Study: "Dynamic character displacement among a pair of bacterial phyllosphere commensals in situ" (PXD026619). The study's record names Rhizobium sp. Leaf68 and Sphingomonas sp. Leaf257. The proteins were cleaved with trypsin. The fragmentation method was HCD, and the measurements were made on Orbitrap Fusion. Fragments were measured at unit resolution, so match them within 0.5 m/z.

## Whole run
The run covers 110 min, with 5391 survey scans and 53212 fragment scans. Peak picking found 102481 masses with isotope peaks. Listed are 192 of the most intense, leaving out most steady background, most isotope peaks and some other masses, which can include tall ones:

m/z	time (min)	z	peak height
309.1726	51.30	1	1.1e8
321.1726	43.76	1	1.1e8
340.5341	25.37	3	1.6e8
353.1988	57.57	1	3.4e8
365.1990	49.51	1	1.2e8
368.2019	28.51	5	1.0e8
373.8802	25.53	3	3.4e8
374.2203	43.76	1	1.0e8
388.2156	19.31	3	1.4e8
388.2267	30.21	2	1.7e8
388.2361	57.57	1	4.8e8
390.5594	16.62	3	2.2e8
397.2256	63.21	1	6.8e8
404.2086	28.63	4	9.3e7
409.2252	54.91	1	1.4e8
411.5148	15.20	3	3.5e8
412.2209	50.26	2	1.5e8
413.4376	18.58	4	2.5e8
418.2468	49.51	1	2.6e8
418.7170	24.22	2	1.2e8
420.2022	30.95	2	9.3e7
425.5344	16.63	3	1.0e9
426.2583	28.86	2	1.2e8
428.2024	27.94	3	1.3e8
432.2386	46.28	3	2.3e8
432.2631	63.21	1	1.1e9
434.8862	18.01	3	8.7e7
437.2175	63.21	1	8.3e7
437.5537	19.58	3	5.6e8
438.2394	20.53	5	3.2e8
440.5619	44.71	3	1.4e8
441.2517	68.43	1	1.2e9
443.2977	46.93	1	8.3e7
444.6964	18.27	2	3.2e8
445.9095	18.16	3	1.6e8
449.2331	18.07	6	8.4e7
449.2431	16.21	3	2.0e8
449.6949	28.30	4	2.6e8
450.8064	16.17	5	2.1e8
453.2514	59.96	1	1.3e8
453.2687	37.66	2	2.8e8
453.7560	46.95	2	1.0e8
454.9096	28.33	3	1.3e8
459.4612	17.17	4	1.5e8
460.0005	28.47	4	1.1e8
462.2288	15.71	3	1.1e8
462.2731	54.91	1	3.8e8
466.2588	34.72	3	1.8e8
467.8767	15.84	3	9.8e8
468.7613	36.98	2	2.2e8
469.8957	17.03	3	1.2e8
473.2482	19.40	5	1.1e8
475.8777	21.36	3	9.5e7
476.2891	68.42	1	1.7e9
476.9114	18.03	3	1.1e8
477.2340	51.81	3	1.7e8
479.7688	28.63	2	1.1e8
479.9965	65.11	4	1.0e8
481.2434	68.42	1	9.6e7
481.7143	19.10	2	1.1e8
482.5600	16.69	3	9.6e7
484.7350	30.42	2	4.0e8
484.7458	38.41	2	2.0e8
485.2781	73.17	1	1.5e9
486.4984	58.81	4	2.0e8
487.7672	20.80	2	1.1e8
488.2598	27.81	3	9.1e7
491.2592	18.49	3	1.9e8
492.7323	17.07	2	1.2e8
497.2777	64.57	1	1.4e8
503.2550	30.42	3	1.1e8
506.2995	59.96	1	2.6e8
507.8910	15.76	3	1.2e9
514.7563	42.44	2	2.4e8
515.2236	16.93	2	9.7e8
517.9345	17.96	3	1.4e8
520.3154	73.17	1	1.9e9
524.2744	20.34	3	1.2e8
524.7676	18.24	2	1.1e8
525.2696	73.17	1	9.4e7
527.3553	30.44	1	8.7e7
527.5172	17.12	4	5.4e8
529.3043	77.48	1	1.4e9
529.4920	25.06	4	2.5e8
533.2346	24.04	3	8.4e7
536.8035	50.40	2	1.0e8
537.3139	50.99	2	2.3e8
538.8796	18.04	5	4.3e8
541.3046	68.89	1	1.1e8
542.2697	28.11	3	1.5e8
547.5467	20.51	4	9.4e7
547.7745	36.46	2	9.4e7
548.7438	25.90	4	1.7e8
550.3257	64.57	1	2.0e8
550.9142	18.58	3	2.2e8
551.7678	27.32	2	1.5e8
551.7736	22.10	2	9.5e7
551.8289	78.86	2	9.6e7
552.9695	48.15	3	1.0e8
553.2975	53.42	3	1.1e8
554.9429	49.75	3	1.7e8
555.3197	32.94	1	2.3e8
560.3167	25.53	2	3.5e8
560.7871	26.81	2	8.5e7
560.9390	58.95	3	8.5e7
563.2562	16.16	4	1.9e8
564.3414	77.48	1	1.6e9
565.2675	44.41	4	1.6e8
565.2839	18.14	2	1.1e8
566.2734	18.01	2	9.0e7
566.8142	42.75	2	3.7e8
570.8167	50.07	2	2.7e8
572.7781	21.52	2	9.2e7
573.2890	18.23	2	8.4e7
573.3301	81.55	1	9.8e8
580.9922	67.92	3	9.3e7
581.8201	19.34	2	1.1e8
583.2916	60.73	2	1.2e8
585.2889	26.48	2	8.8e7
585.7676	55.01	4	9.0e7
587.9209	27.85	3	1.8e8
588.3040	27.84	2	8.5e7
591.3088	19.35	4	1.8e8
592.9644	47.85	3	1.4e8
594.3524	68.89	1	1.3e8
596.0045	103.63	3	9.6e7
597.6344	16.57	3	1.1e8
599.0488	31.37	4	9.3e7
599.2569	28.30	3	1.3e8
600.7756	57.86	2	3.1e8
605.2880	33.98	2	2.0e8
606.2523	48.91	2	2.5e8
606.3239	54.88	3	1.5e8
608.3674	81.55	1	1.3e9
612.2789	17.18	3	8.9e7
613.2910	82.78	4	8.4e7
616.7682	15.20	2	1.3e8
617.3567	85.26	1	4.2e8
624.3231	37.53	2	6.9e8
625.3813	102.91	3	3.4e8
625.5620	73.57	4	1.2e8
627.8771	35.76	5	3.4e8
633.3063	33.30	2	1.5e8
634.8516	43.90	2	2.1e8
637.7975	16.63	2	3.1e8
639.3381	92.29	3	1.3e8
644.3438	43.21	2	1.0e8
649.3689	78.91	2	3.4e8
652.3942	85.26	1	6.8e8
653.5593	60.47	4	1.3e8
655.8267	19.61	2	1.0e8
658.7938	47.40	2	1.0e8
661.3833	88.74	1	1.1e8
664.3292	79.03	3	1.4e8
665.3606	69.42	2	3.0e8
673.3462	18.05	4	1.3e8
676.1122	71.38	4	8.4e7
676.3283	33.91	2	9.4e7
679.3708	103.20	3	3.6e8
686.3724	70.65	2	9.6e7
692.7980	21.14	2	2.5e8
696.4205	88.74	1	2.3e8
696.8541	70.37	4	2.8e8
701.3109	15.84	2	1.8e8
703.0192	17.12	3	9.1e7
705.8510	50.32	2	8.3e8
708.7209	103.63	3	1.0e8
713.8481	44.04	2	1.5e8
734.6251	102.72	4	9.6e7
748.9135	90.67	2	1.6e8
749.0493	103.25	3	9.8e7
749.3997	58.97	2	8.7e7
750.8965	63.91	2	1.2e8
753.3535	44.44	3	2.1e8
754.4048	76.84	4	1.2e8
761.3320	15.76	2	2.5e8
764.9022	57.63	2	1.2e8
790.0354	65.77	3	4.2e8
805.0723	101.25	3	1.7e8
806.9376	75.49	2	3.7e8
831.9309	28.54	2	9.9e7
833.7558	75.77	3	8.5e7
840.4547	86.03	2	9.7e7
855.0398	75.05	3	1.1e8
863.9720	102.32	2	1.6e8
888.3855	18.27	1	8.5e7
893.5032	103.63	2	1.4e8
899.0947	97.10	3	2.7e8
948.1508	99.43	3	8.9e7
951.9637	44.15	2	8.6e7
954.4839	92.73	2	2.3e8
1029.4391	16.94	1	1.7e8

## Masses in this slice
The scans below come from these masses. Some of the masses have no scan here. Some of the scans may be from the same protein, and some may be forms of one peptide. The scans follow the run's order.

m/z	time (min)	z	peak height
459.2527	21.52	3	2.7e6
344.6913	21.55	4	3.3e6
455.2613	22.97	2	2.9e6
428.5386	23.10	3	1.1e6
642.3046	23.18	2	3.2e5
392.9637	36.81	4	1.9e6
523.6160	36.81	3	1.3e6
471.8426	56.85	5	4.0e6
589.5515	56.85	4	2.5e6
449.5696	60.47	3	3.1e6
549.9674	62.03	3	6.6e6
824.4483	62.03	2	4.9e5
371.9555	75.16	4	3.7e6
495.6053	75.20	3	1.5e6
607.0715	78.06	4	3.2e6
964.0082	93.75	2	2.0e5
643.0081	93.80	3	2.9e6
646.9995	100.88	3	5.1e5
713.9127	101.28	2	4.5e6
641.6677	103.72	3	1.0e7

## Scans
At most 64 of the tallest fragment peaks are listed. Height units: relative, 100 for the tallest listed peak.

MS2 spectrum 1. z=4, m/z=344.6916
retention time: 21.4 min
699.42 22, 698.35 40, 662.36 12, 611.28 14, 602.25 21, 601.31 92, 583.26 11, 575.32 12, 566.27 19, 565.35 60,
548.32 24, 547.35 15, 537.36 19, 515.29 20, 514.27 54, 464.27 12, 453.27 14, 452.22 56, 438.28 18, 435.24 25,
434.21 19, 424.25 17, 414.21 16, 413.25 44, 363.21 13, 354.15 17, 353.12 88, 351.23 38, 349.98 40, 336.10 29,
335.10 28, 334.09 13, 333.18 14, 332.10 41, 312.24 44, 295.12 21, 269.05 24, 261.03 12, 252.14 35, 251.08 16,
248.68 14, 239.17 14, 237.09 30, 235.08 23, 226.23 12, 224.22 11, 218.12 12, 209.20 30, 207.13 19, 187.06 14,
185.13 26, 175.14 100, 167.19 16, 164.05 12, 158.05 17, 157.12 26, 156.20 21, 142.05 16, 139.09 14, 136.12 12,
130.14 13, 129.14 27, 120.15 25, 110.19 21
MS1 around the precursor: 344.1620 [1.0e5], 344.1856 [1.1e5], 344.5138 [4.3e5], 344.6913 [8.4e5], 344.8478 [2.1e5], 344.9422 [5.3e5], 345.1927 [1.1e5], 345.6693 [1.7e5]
Peak assignments: y1 (175.14) | y2 (312.24) | y3 (413.25) | y4 (514.27) | y5 (601.31) | y6 (698.35) | b5 (565.35) | y2-NH3 (295.12) | b5-H2O (547.35) | b5-NH3 (548.32) | a4 (438.28) | a5 (537.36) | y6²⁺ or y9³⁺ (349.98) | imm(H) (110.19) | y3 M+1 (414.21) | y4 M+1 (515.29) | b5 M+1 (566.27) | y5 M+1 (602.25) | y6 M+1 (699.42)
Plausible peptides: {"LTNHVLPSTTHR": 0.99}
Protein: 2-oxoglutarate-dependent ethylene/succinate-forming enzyme (N4G62_08575, A0ABU5LQ73, Sphingomonas sanguinis)

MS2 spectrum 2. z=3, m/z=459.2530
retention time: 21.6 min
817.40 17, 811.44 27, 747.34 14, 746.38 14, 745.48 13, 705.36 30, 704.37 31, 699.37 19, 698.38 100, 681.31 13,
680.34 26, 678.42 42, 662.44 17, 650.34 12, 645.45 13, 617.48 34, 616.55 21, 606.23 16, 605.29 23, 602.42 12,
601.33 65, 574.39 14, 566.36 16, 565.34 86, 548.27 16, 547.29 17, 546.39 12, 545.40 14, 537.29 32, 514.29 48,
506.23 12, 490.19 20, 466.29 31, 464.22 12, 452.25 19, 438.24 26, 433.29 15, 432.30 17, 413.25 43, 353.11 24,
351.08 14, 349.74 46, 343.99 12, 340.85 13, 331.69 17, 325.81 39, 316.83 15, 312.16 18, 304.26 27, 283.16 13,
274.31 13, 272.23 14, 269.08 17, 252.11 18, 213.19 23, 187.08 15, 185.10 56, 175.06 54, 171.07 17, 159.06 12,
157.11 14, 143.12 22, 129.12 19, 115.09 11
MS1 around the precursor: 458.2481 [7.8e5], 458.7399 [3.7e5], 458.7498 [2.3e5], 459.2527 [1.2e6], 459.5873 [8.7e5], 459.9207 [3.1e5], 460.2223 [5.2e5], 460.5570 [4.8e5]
The same neutral mass as scan 1, at another charge and at about the same time. Recurring here: that scan's b5, y1, y2, y3, y4, y5 and y6.
Peak assignments: y1 (175.06) | y2 (312.16) | y3 (413.25) | y4 (514.29) | y5 (601.33) | y6 (698.38) | y6²⁺ (349.74) | y7 (811.44) | b4 (466.29) | b5 (565.34) | b5²⁺ (283.16) | b6 (678.42) | b5-H2O (547.29) | a4 (438.24) | b5 M+1 (566.36) | y5 M+1 (602.42) | y6 M+1 (699.37)
Plausible peptides: {"LTNHVLPSTTHR": 0.99}
Protein: 2-oxoglutarate-dependent ethylene/succinate-forming enzyme (N4G62_08575, A0ABU5LQ73, Sphingomonas sanguinis)

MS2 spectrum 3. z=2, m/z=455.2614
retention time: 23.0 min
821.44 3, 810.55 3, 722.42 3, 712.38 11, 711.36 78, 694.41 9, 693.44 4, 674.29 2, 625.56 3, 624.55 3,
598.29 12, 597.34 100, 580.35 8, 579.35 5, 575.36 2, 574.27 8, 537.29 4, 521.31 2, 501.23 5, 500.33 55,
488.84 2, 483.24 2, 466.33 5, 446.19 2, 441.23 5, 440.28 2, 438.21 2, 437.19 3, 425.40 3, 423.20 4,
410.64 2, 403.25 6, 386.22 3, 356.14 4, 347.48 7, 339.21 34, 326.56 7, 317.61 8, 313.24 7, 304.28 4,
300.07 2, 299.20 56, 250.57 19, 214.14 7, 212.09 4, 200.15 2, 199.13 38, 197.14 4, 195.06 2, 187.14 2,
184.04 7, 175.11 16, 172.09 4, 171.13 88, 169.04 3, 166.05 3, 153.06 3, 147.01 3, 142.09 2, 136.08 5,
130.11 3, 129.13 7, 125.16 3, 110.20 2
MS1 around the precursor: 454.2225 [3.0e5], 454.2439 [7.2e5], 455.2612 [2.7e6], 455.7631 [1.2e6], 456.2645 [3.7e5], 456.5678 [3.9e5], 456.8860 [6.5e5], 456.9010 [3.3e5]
Peak assignments: y1 (175.11) | y2 (304.28) | y3 (403.25) | y4 (500.33) | y4²⁺ (250.57) | y5 (597.34) | y5²⁺ (299.20) | y6 (711.36) | b2 (199.13) | b3 (313.24) | y3-NH3 (386.22) | y4-NH3 (483.24) | y5-H2O (579.35) | y5-NH3 (580.35) | y6-H2O (693.44) | y6-NH3 (694.41) | a2 (171.13) | y4 M+1 (501.23) | y5 M+1 (598.29) | y6 M+1 (712.38)
Plausible peptides: {"VVNPPVER": 0.99}
Protein: 2-oxoglutarate-dependent ethylene/succinate-forming enzyme (N4G62_08575, A0ABU5LQ73, Sphingomonas sanguinis)

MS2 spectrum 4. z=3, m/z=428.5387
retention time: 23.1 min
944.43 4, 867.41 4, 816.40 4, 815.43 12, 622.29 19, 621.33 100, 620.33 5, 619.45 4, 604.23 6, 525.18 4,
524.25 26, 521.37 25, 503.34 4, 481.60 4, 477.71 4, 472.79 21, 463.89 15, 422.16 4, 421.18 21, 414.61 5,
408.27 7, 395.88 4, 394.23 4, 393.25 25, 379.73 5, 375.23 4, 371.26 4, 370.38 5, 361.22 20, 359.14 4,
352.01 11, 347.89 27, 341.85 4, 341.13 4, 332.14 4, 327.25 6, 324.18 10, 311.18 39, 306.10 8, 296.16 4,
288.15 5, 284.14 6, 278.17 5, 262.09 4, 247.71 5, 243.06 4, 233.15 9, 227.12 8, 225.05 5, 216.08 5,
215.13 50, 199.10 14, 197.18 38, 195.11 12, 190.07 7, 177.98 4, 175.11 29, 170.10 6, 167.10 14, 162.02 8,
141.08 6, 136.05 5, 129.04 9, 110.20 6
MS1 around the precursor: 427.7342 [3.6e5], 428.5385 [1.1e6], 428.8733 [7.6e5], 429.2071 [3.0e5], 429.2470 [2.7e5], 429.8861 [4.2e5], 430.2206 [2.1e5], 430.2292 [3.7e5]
Peak assignments: y1 (175.11) | y3 (361.22) | y4 (524.25) | y5 (621.33) | y5²⁺ (311.18) | y6²⁺ (379.73) | y7 (815.43) | y7²⁺ (408.27) | y8 (944.43) | y8²⁺ (472.79) | y9²⁺ (521.37) | y9³⁺ (347.89) | b6²⁺ (332.14) | y8-H2O²⁺ (463.89) | a2 (215.13) | imm(H) (110.20) | imm(Y) (136.05) | y4 M+1 (525.18) | y5 M+1 (622.29) | y7 M+1 (816.40)
Plausible peptides: {"ELPEGHPYADR": 0.99}
Protein: 2-oxoglutarate-dependent ethylene/succinate-forming enzyme (N4G62_08575, A0ABU5LQ73, Sphingomonas sanguinis)

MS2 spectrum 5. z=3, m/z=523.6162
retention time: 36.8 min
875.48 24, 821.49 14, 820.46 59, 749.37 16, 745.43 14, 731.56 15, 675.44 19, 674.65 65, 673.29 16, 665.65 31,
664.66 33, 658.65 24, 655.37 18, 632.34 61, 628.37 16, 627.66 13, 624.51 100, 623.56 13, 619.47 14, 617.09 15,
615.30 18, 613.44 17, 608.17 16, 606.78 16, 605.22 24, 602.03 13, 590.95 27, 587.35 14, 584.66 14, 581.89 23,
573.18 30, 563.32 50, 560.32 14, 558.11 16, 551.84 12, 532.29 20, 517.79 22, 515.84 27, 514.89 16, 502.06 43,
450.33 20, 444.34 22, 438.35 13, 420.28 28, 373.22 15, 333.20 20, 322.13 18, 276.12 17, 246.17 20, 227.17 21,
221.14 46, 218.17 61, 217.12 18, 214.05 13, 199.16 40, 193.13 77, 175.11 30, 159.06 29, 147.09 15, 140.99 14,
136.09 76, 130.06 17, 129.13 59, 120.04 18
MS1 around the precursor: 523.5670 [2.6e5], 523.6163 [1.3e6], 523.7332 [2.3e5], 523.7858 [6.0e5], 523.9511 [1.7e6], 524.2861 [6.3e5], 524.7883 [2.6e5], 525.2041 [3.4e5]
Peak assignments: y1 (147.09) | y2 (218.17) | y3 (333.20) | y5 (532.29) | y8 (875.48) | y8²⁺ (438.35) | y9²⁺ (502.06) | y11²⁺ (624.51) | y12²⁺ (674.65) | b2 (221.14) | b3 (322.13) | y1-H2O (129.13) | y6-NH3 (628.37) | a2 (193.13) | prec-H2O³⁺ (517.79) | imm(F) (120.04) | imm(Y) (136.09)
Plausible peptides: {"GYTPFKTEIAKDAK": 0.95}
Protein: 2-oxoglutarate-dependent ethylene/succinate-forming enzyme (N4G62_08575, A0ABU5LQ73, Sphingomonas sanguinis)

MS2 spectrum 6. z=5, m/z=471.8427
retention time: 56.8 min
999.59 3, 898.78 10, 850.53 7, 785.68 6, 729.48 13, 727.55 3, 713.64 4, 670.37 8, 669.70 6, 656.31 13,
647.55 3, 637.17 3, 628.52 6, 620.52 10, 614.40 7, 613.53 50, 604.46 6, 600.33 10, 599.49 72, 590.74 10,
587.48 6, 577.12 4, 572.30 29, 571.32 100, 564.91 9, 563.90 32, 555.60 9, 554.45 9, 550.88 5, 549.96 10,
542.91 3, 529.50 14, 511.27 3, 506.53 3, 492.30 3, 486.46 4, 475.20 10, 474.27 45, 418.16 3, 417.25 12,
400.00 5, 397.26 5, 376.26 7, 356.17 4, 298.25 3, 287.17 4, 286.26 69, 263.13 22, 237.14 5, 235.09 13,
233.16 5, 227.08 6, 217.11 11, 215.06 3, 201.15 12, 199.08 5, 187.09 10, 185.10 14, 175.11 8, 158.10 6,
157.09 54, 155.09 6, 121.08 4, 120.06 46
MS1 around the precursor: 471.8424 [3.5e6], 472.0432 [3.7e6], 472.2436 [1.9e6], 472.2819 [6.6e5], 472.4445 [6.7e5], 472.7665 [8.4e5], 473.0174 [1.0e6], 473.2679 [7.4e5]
Peak assignments: y1 (175.11) | y5 (417.25) | y6 (474.27) | y7 (571.32) | y8 (670.37) | y15²⁺ (785.68) | y17²⁺ (898.78) | y17³⁺ (599.49) | b2 (185.10) | a2 or y1-H2O (157.09) | y7²⁺ or y3-NH3 (286.26) | imm(F) (120.06) | y5 M+1 (418.16) | y6 M+1 (475.20) | y7 M+1 (572.30)
Plausible peptides: {"ALFDLPEEEKRGYHVPGGGGAR": 0.90}
Protein: 2-oxoglutarate-dependent ethylene/succinate-forming enzyme (N4G62_08575, A0ABU5LQ73, Sphingomonas sanguinis)

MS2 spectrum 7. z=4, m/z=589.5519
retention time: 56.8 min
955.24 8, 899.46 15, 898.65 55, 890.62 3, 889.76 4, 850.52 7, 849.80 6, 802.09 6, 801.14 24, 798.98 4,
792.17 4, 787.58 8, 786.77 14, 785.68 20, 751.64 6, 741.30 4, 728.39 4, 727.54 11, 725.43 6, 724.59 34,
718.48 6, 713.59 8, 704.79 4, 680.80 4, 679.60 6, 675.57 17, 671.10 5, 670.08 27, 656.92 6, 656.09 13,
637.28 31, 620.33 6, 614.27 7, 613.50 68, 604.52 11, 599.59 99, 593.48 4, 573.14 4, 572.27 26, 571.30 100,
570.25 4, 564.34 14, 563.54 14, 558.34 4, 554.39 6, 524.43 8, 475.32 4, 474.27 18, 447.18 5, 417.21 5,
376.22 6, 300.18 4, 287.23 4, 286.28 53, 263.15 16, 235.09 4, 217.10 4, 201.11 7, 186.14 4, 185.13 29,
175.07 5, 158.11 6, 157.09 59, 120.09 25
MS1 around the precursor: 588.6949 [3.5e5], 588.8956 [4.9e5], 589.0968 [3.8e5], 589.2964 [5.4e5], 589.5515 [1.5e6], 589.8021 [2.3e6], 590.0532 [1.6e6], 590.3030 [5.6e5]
The same neutral mass as scan 6, at another charge and at about the same time. The peaks in common include scan 6's b2, y1, y5, y6, y7, y15²⁺, y17²⁺ and y17³⁺.
Peak assignments: y1 (175.07) | y5 (417.21) | y6 (474.27) | y7 (571.30) | y7²⁺ (286.28) | y15²⁺ (785.68) | y17²⁺ (898.65) | y17³⁺ (599.59) | y18²⁺ (955.24) | y18³⁺ (637.28) | y19³⁺ (675.57) | y20³⁺ (724.59) | b2 (185.13) | b4 (447.18) | a2 or y1-H2O (157.09) | b11-H2O²⁺ or y13²⁺ (656.09) | imm(F) (120.09) | y6 M+1 (475.32) | y7 M+1 (572.27)
Plausible peptides: {"ALFDLPEEEKRGYHVPGGGGAR": 0.99}
Protein: 2-oxoglutarate-dependent ethylene/succinate-forming enzyme (N4G62_08575, A0ABU5LQ73, Sphingomonas sanguinis)

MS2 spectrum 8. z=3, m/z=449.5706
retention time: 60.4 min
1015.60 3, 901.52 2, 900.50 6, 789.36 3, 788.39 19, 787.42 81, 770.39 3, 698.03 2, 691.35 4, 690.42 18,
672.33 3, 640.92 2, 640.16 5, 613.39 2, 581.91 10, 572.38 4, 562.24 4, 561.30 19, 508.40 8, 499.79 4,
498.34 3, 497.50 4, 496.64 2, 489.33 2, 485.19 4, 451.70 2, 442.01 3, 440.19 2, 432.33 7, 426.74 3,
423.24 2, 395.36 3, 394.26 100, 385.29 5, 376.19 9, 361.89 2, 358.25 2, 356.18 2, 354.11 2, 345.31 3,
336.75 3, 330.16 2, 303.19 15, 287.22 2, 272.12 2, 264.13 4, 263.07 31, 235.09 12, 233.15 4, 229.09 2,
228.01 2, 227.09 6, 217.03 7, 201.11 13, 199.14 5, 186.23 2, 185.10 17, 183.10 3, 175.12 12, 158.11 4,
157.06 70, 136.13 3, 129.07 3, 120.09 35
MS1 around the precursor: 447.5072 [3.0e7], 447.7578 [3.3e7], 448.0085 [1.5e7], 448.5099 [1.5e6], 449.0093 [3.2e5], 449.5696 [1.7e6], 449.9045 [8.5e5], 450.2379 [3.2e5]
Relative to scan 6, the neutral mass is about 1008.49 Da lighter. Shared peaks include that scan's b2 and y1. Moved by the same mass, divided by the ion's charge: that scan's y17³⁺ to 263.07 (y6³⁺ here).
Peak assignments: y1 (175.12) | y2 (303.19) | y3 (432.33) | y4 (561.30) | y5 (690.42) | y6 (787.42) | y6³⁺ (263.07) | y7 (900.50) | y8 (1015.60) | y8²⁺ (508.40) | y9²⁺ (581.91) | b2 (185.10) | y5-H2O (672.33) | y6-NH3 (770.39) | a2 or y1-H2O (157.06) | imm(F) (120.09) | y4 M+1 (562.24) | y5 M+1 (691.35) | y6 M+1 (788.39) | y7 M+1 (901.52)
Plausible peptides: {"ALFDLPEEEKR": 0.99}
Protein: 2-oxoglutarate-dependent ethylene/succinate-forming enzyme (N4G62_08575, A0ABU5LQ73, Sphingomonas sanguinis)

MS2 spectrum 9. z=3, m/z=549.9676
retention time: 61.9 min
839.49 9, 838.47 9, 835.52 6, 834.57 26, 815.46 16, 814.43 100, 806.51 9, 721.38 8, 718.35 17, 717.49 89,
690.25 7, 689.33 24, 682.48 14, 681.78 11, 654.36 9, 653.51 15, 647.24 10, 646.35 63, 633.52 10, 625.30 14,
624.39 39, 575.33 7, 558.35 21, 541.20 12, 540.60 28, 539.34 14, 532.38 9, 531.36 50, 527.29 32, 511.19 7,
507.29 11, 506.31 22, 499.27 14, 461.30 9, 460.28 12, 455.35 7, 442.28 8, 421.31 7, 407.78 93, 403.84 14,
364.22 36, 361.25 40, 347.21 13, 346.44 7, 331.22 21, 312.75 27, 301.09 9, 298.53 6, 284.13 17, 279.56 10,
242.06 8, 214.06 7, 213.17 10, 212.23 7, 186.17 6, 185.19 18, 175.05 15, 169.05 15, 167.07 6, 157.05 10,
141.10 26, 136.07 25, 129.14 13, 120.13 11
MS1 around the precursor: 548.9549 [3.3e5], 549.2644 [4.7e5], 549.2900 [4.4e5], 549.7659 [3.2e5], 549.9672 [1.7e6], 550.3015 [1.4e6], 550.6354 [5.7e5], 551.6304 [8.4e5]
Peak assignments: y1 (175.05) | y3 (331.22) | y4 (460.28) | y5 (531.36) | y6 (646.35) | y7 (717.49) | y8 (814.43) | y8²⁺ (407.78) | b3 (364.22) | b4 (527.29) | b5 (624.39) | b5²⁺ (312.75) | b6 (721.38) | b6²⁺ (361.25) | b7 (834.57) | y4-H2O (442.28) | y9-H2O²⁺ (455.35) | imm(Y) (136.07) | y5 M+1 (532.38) | b5 M+1 (625.30) | y6 M+1 (647.24) | y7 M+1 (718.35) | y8 M+1 (815.46) | b7 M+1 (835.52)
Plausible peptides: {"LLHYPPIPADAEGVR": 0.99}
Protein: 2-oxoglutarate-dependent ethylene/succinate-forming enzyme (N4G62_08575, A0ABU5LQ73, Sphingomonas sanguinis)

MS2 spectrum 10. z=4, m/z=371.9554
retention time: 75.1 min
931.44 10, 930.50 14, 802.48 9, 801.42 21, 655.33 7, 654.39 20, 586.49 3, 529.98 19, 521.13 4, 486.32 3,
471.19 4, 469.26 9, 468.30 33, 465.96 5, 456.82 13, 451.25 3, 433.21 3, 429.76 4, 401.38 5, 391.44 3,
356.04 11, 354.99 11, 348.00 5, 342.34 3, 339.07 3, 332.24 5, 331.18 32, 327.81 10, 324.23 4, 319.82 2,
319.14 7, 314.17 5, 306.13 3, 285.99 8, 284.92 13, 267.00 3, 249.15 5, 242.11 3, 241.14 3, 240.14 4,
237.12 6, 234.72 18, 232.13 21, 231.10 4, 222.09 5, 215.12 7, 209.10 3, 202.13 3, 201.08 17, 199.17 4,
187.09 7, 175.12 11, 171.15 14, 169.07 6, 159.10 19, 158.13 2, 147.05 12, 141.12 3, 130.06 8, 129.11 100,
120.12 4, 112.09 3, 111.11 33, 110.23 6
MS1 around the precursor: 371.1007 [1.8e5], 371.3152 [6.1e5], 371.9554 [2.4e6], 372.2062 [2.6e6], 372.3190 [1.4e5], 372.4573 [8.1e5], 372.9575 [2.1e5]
Peak assignments: y1 (175.12) | y2 (232.13) | y3 (331.18) | y4 (468.30) | y4²⁺ (234.72) | y5 (654.39) | y5²⁺ (327.81) | y6 (801.42) | y6²⁺ (401.38) | y7 (930.50) | y7²⁺ (465.96) | y8²⁺ (529.98) | y9²⁺ (586.49) | b2 (199.17) | y2-NH3 (215.12) | y4-NH3 (451.25) | a2 (171.15) | y7-H2O²⁺ or y11-H2O³⁺ (456.82) | imm(F) (120.12) | imm(W) (159.10) | y4 M+1 (469.26) | y5 M+1 (655.33) | y6 M+1 (802.48) | y7 M+1 (931.44)
Plausible peptides: {"VVDLKEFWHVGR": 0.99}
Protein: 2-oxoglutarate-dependent ethylene/succinate-forming enzyme (N4G62_08575, A0ABU5LQ73, Sphingomonas sanguinis)

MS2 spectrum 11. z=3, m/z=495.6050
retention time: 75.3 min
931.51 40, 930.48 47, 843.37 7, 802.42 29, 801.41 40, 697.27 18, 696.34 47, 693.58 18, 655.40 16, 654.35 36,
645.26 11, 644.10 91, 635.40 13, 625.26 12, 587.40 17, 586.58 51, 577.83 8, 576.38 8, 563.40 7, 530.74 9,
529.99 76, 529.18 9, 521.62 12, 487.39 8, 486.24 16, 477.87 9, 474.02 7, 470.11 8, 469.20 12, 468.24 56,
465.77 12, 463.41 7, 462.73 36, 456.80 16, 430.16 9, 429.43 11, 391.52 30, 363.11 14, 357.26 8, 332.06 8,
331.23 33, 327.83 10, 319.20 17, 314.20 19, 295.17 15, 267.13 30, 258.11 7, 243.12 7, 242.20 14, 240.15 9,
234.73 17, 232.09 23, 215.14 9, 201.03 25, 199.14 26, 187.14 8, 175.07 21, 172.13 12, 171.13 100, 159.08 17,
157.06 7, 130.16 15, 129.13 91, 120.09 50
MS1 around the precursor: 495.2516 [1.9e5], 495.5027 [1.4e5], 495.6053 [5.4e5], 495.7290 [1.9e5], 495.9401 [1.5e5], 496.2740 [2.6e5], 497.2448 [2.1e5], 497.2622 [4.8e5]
The same neutral mass as scan 10, at another charge and at about the same time. Shared peaks include scan 10's y4²⁺, y5, y5²⁺, y6, y7, y7²⁺, y8²⁺ and y9²⁺.
Peak assignments: y1 (175.07) | y2 (232.09) | y3 (331.23) | y4 (468.24) | y4²⁺ (234.73) | y5 (654.35) | y5²⁺ (327.83) | y6 (801.41) | y7 (930.48) | y7²⁺ (465.77) | y8²⁺ (529.99) | y9²⁺ (586.58) | y9³⁺ (391.52) | y10²⁺ (644.10) | y11²⁺ (693.58) | y11³⁺ (462.73) | b2 (199.14) | b3 (314.20) | y1-H2O (157.06) | y2-NH3 (215.14) | a2 (171.13) | imm(F) (120.09) | imm(W) (159.08) | y4 M+1 (469.20) | y5 M+1 (655.40)
Plausible peptides: {"VVDLKEFWHVGR": 0.99}
Protein: 2-oxoglutarate-dependent ethylene/succinate-forming enzyme (N4G62_08575, A0ABU5LQ73, Sphingomonas sanguinis)

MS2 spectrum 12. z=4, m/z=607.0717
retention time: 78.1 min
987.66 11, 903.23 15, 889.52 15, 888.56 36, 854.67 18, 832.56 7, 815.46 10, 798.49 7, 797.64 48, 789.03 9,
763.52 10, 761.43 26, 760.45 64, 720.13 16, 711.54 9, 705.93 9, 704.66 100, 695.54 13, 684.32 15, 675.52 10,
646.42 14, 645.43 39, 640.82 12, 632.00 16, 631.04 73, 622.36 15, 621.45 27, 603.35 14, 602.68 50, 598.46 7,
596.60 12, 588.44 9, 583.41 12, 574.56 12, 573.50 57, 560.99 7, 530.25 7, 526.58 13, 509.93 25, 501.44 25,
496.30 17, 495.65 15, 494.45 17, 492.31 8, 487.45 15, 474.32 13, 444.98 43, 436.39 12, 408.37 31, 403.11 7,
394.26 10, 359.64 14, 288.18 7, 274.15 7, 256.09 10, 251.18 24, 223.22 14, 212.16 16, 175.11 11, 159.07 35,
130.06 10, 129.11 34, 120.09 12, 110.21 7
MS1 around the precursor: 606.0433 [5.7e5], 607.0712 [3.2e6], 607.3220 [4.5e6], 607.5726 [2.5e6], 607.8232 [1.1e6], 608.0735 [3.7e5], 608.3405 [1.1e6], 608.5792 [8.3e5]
Peak assignments: y1 (175.11) | y2 (288.18) | y4 (474.32) | y5 (588.44) | y6 (645.43) | y7 (760.45) | y8 (888.56) | y8²⁺ (444.98) | y9 (987.66) | y9²⁺ (494.45) | y10²⁺ (530.25) | y11²⁺ (573.50) | y12²⁺ (631.04) | y13²⁺ (704.66) | y14²⁺ (797.64) | y15²⁺ (854.67) | y16²⁺ (903.23) | b2 (251.18) | b4 (492.31) | b5 (621.45) | b7 (832.56) | b8²⁺ (509.93) | b9²⁺ (583.41) | b10²⁺ (640.82) | b11²⁺ (684.32) | b12²⁺ (720.13) | y13-H2O²⁺ (695.54) | b7-NH3 (815.46) | b11-H2O²⁺ (675.52) | a2 (223.22) | imm(F) (120.09) | imm(W) (159.07) | y6 M+1 (646.42) | y7 M+1 (761.43) | y8 M+1 (889.52)
Plausible peptides: {"HLKLEPNWFDSAVKDGNSVLR": 0.99}
Protein: a variant or close relative of 2-oxoglutarate-dependent ethylene/succinate-forming enzyme (N4G62_08575, A0ABU5LQ73, Sphingomonas sanguinis)

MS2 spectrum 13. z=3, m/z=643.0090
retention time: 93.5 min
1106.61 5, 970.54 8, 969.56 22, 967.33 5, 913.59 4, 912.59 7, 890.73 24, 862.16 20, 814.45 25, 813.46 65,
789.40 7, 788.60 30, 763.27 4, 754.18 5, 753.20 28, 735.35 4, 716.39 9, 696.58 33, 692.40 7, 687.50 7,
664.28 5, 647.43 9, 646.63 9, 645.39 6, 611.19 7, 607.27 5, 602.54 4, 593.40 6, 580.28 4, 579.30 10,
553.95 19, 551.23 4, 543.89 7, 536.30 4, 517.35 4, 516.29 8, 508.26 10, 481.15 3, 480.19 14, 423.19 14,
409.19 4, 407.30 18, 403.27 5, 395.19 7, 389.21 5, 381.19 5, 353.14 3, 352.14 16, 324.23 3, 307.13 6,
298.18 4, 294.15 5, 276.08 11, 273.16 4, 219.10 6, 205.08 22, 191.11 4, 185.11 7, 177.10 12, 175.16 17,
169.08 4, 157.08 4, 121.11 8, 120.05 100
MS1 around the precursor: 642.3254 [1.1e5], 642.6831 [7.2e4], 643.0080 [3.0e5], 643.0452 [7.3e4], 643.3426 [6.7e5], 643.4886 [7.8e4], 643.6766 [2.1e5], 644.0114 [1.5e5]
Peak assignments: y1 (175.16) | y3 (403.27) | y4 (516.29) | y5 (645.39) | y6 (716.39) | y7 (813.46) | y7²⁺ (407.30) | y8 (912.59) | y9 (969.56) | y10 (1106.61) | y10²⁺ (553.95) | y12²⁺ (646.63) | y13²⁺ (696.58) | y14²⁺ (753.20) | y15²⁺ (788.60) | y16²⁺ (862.16) | y17²⁺ (890.73) | b2 (205.08) | b3 (352.14) | b4 (423.19) | b5 (536.30) | b9²⁺ (480.19) | y1-H2O (157.08) | y2-NH3 (273.16) | a2 (177.10) | a3 (324.23) | a4 (395.19) | b10²⁺ or a5 (508.26) | imm(F) (120.05) | b3 M+1 (353.14) | y4 M+1 (517.35) | y7 M+1 (814.45) | y8 M+1 (913.59) | y9 M+1 (970.54)
Plausible peptides: {"FGFAIVADHGVPAELIDR": 0.99}
Protein: 2-oxoglutarate-dependent ethylene/succinate-forming enzyme (N4G62_08575, A0ABU5LQ73, Sphingomonas sanguinis)

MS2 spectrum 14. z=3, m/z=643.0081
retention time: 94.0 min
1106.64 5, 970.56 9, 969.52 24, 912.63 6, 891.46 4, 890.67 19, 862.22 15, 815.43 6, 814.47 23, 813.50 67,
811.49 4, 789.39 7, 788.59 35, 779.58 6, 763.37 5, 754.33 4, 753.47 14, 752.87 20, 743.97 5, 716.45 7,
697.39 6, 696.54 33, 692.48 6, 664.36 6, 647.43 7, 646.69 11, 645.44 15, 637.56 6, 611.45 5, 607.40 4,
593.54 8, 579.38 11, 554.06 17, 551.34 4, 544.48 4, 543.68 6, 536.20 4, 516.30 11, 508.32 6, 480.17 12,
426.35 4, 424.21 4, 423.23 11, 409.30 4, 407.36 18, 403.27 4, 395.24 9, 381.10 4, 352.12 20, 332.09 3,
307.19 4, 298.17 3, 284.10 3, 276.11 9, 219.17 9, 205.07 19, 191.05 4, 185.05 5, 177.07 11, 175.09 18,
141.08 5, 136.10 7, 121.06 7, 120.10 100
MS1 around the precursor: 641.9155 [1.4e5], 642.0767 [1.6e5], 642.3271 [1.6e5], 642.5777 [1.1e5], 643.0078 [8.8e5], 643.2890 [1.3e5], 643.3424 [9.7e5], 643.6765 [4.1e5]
The same precursor as scan 13 and at about the same time. The peaks in common include scan 13's y10, y10²⁺, y12²⁺, y13²⁺, y14²⁺, y15²⁺, y16²⁺ and y17²⁺.
Peak assignments: y1 (175.09) | y3 (403.27) | y4 (516.30) | y5 (645.44) | y6 (716.45) | y7 (813.50) | y7²⁺ (407.36) | y8 (912.63) | y9 (969.52) | y10 (1106.64) | y10²⁺ (554.06) | y11²⁺ (611.45) | y12²⁺ (646.69) | y13²⁺ (696.54) | y14²⁺ (752.87) | y15²⁺ (788.59) | y16²⁺ (862.22) | y17²⁺ (890.67) | b2 (205.07) | b3 (352.12) | b4 (423.23) | b5 (536.20) | b9²⁺ (480.17) | a2 (177.07) | a4 (395.24) | imm(F) (120.10) | b4 M+1 (424.21) | y7 M+1 (814.47) | y9 M+1 (970.56)
Plausible peptides: {"FGFAIVADHGVPAELIDR": 0.99}
Protein: 2-oxoglutarate-dependent ethylene/succinate-forming enzyme (N4G62_08575, A0ABU5LQ73, Sphingomonas sanguinis)

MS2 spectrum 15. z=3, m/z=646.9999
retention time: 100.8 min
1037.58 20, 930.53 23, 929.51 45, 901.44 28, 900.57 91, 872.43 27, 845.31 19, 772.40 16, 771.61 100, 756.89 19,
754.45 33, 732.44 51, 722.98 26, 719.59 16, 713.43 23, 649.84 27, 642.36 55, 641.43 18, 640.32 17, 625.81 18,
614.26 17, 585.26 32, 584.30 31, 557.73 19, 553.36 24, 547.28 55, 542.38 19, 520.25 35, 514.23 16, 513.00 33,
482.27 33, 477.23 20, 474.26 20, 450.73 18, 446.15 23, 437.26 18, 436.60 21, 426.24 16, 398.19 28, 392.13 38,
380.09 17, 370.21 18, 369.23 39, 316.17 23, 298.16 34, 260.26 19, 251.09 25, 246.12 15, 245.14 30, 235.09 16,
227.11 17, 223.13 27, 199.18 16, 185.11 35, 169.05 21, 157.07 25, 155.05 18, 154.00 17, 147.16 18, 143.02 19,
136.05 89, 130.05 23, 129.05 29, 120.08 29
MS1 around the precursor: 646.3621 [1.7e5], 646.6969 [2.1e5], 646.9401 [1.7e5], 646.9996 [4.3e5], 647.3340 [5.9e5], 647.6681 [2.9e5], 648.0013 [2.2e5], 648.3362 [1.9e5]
Peak assignments: y1 (147.16) | y2 (260.26) | y6 (732.44) | y8 (900.57) | y8²⁺ (450.73) | y9 (1037.58) | y12²⁺ (722.98) | y12³⁺ (482.27) | y13²⁺ (771.61) | y14²⁺ (845.31) | b2 (251.09) | b3 (398.19) | b5 (642.36) | b4-H2O (477.23) | a2 (223.13) | a5 (614.26) | b8²⁺ or y4 (520.25) | imm(F) (120.08) | imm(Y) (136.05) | y8 M+1 (901.44)
Plausible peptides: {"YSM[+15.9949]PFFLHPAPDFLIK": 0.99}
Protein: 2-oxoglutarate-dependent ethylene/succinate-forming enzyme (N4G62_08575, A0ABU5LQ73, Sphingomonas sanguinis)

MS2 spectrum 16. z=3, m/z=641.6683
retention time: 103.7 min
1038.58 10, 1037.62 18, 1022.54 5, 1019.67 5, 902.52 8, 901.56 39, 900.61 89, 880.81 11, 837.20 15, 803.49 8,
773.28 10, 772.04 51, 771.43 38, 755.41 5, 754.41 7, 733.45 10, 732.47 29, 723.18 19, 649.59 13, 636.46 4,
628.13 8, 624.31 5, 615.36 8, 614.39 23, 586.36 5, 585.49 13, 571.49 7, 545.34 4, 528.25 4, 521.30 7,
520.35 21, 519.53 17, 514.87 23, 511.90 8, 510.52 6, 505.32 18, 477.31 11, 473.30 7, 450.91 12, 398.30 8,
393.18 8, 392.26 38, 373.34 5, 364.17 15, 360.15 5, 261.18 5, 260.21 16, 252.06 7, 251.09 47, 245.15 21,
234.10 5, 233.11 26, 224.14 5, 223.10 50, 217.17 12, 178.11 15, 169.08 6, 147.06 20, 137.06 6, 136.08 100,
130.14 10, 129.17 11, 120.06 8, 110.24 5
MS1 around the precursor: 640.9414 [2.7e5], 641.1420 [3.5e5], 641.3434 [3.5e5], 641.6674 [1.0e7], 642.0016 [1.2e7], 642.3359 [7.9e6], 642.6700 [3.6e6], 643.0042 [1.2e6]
Against scan 15, the neutral mass is about 15.99 Da lighter. Shared peaks include that scan's y1, y2, y6, y8, y8²⁺, y9, y12²⁺ and y13²⁺. Moved by the same mass, divided by the ion's charge: that scan's y14²⁺ to 837.20.
Peak assignments: y1 (147.06) | y2 (260.21) | y3 (373.34) | y4 (520.35) | y6 (732.47) | y7 (803.49) | y8 (900.61) | y8²⁺ (450.91) | y9 (1037.62) | y9²⁺ (519.53) | y11²⁺ (649.59) | y12²⁺ (723.18) | y13²⁺ (771.43) | y13³⁺ (514.87) | y14²⁺ (837.20) | y15²⁺ (880.81) | b2 (251.09) | y1-H2O (129.17) | y9-H2O (1019.67) | b2-H2O (233.11) | b3-H2O (364.17) | a2 (223.10) | imm(F) (120.06) | imm(Y) (136.08) | y4 M+1 (521.30) | y6 M+1 (733.45) | y8 M+1 (901.56) | y9 M+1 (1038.58)
Plausible peptides: {"YSMPFFLHPAPDFLIK": 0.99}
Protein: 2-oxoglutarate-dependent ethylene/succinate-forming enzyme (N4G62_08575, A0ABU5LQ73, Sphingomonas sanguinis)

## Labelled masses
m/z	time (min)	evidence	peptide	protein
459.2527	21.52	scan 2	LTNHVLPSTTHR	2-oxoglutarate-dependent ethylene/succinate-forming enzyme (A0ABU5LQ73)
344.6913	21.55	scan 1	LTNHVLPSTTHR	2-oxoglutarate-dependent ethylene/succinate-forming enzyme (A0ABU5LQ73)
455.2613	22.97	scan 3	VVNPPVER	2-oxoglutarate-dependent ethylene/succinate-forming enzyme (A0ABU5LQ73)
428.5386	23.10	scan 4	ELPEGHPYADR	2-oxoglutarate-dependent ethylene/succinate-forming enzyme (A0ABU5LQ73)
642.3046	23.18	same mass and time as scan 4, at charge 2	ELPEGHPYADR	2-oxoglutarate-dependent ethylene/succinate-forming enzyme (A0ABU5LQ73)
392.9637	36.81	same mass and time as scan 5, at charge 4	GYTPFKTEIAKDAK	2-oxoglutarate-dependent ethylene/succinate-forming enzyme (A0ABU5LQ73)
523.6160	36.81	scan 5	GYTPFKTEIAKDAK	2-oxoglutarate-dependent ethylene/succinate-forming enzyme (A0ABU5LQ73)
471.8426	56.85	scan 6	ALFDLPEEEKRGYHVPGGGGAR	2-oxoglutarate-dependent ethylene/succinate-forming enzyme (A0ABU5LQ73)
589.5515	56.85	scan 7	ALFDLPEEEKRGYHVPGGGGAR	2-oxoglutarate-dependent ethylene/succinate-forming enzyme (A0ABU5LQ73)
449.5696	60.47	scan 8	ALFDLPEEEKR	2-oxoglutarate-dependent ethylene/succinate-forming enzyme (A0ABU5LQ73)
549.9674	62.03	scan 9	LLHYPPIPADAEGVR	2-oxoglutarate-dependent ethylene/succinate-forming enzyme (A0ABU5LQ73)
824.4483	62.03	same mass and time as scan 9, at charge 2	LLHYPPIPADAEGVR	2-oxoglutarate-dependent ethylene/succinate-forming enzyme (A0ABU5LQ73)
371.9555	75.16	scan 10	VVDLKEFWHVGR	2-oxoglutarate-dependent ethylene/succinate-forming enzyme (A0ABU5LQ73)
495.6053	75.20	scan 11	VVDLKEFWHVGR	2-oxoglutarate-dependent ethylene/succinate-forming enzyme (A0ABU5LQ73)
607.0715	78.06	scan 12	HLKLEPNWFDSAVKDGNSVLR	a variant or close relative of 2-oxoglutarate-dependent ethylene/succinate-forming enzyme (A0ABU5LQ73)
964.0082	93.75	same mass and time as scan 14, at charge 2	FGFAIVADHGVPAELIDR	2-oxoglutarate-dependent ethylene/succinate-forming enzyme (A0ABU5LQ73)
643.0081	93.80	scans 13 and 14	FGFAIVADHGVPAELIDR	2-oxoglutarate-dependent ethylene/succinate-forming enzyme (A0ABU5LQ73)
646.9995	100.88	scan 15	YSM[+15.9949]PFFLHPAPDFLIK	2-oxoglutarate-dependent ethylene/succinate-forming enzyme (A0ABU5LQ73)
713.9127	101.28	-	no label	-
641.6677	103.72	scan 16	YSMPFFLHPAPDFLIK	2-oxoglutarate-dependent ethylene/succinate-forming enzyme (A0ABU5LQ73)

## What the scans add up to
- Scans 1, 2, 3, 4, 5, 6, 7, 8, 9, 10, 11, 12, 13, 14, 15 and 16: 11 peptides of 2-oxoglutarate-dependent ethylene/succinate-forming enzyme (N4G62_08575, A0ABU5LQ73, Sphingomonas sanguinis) or of its close relatives.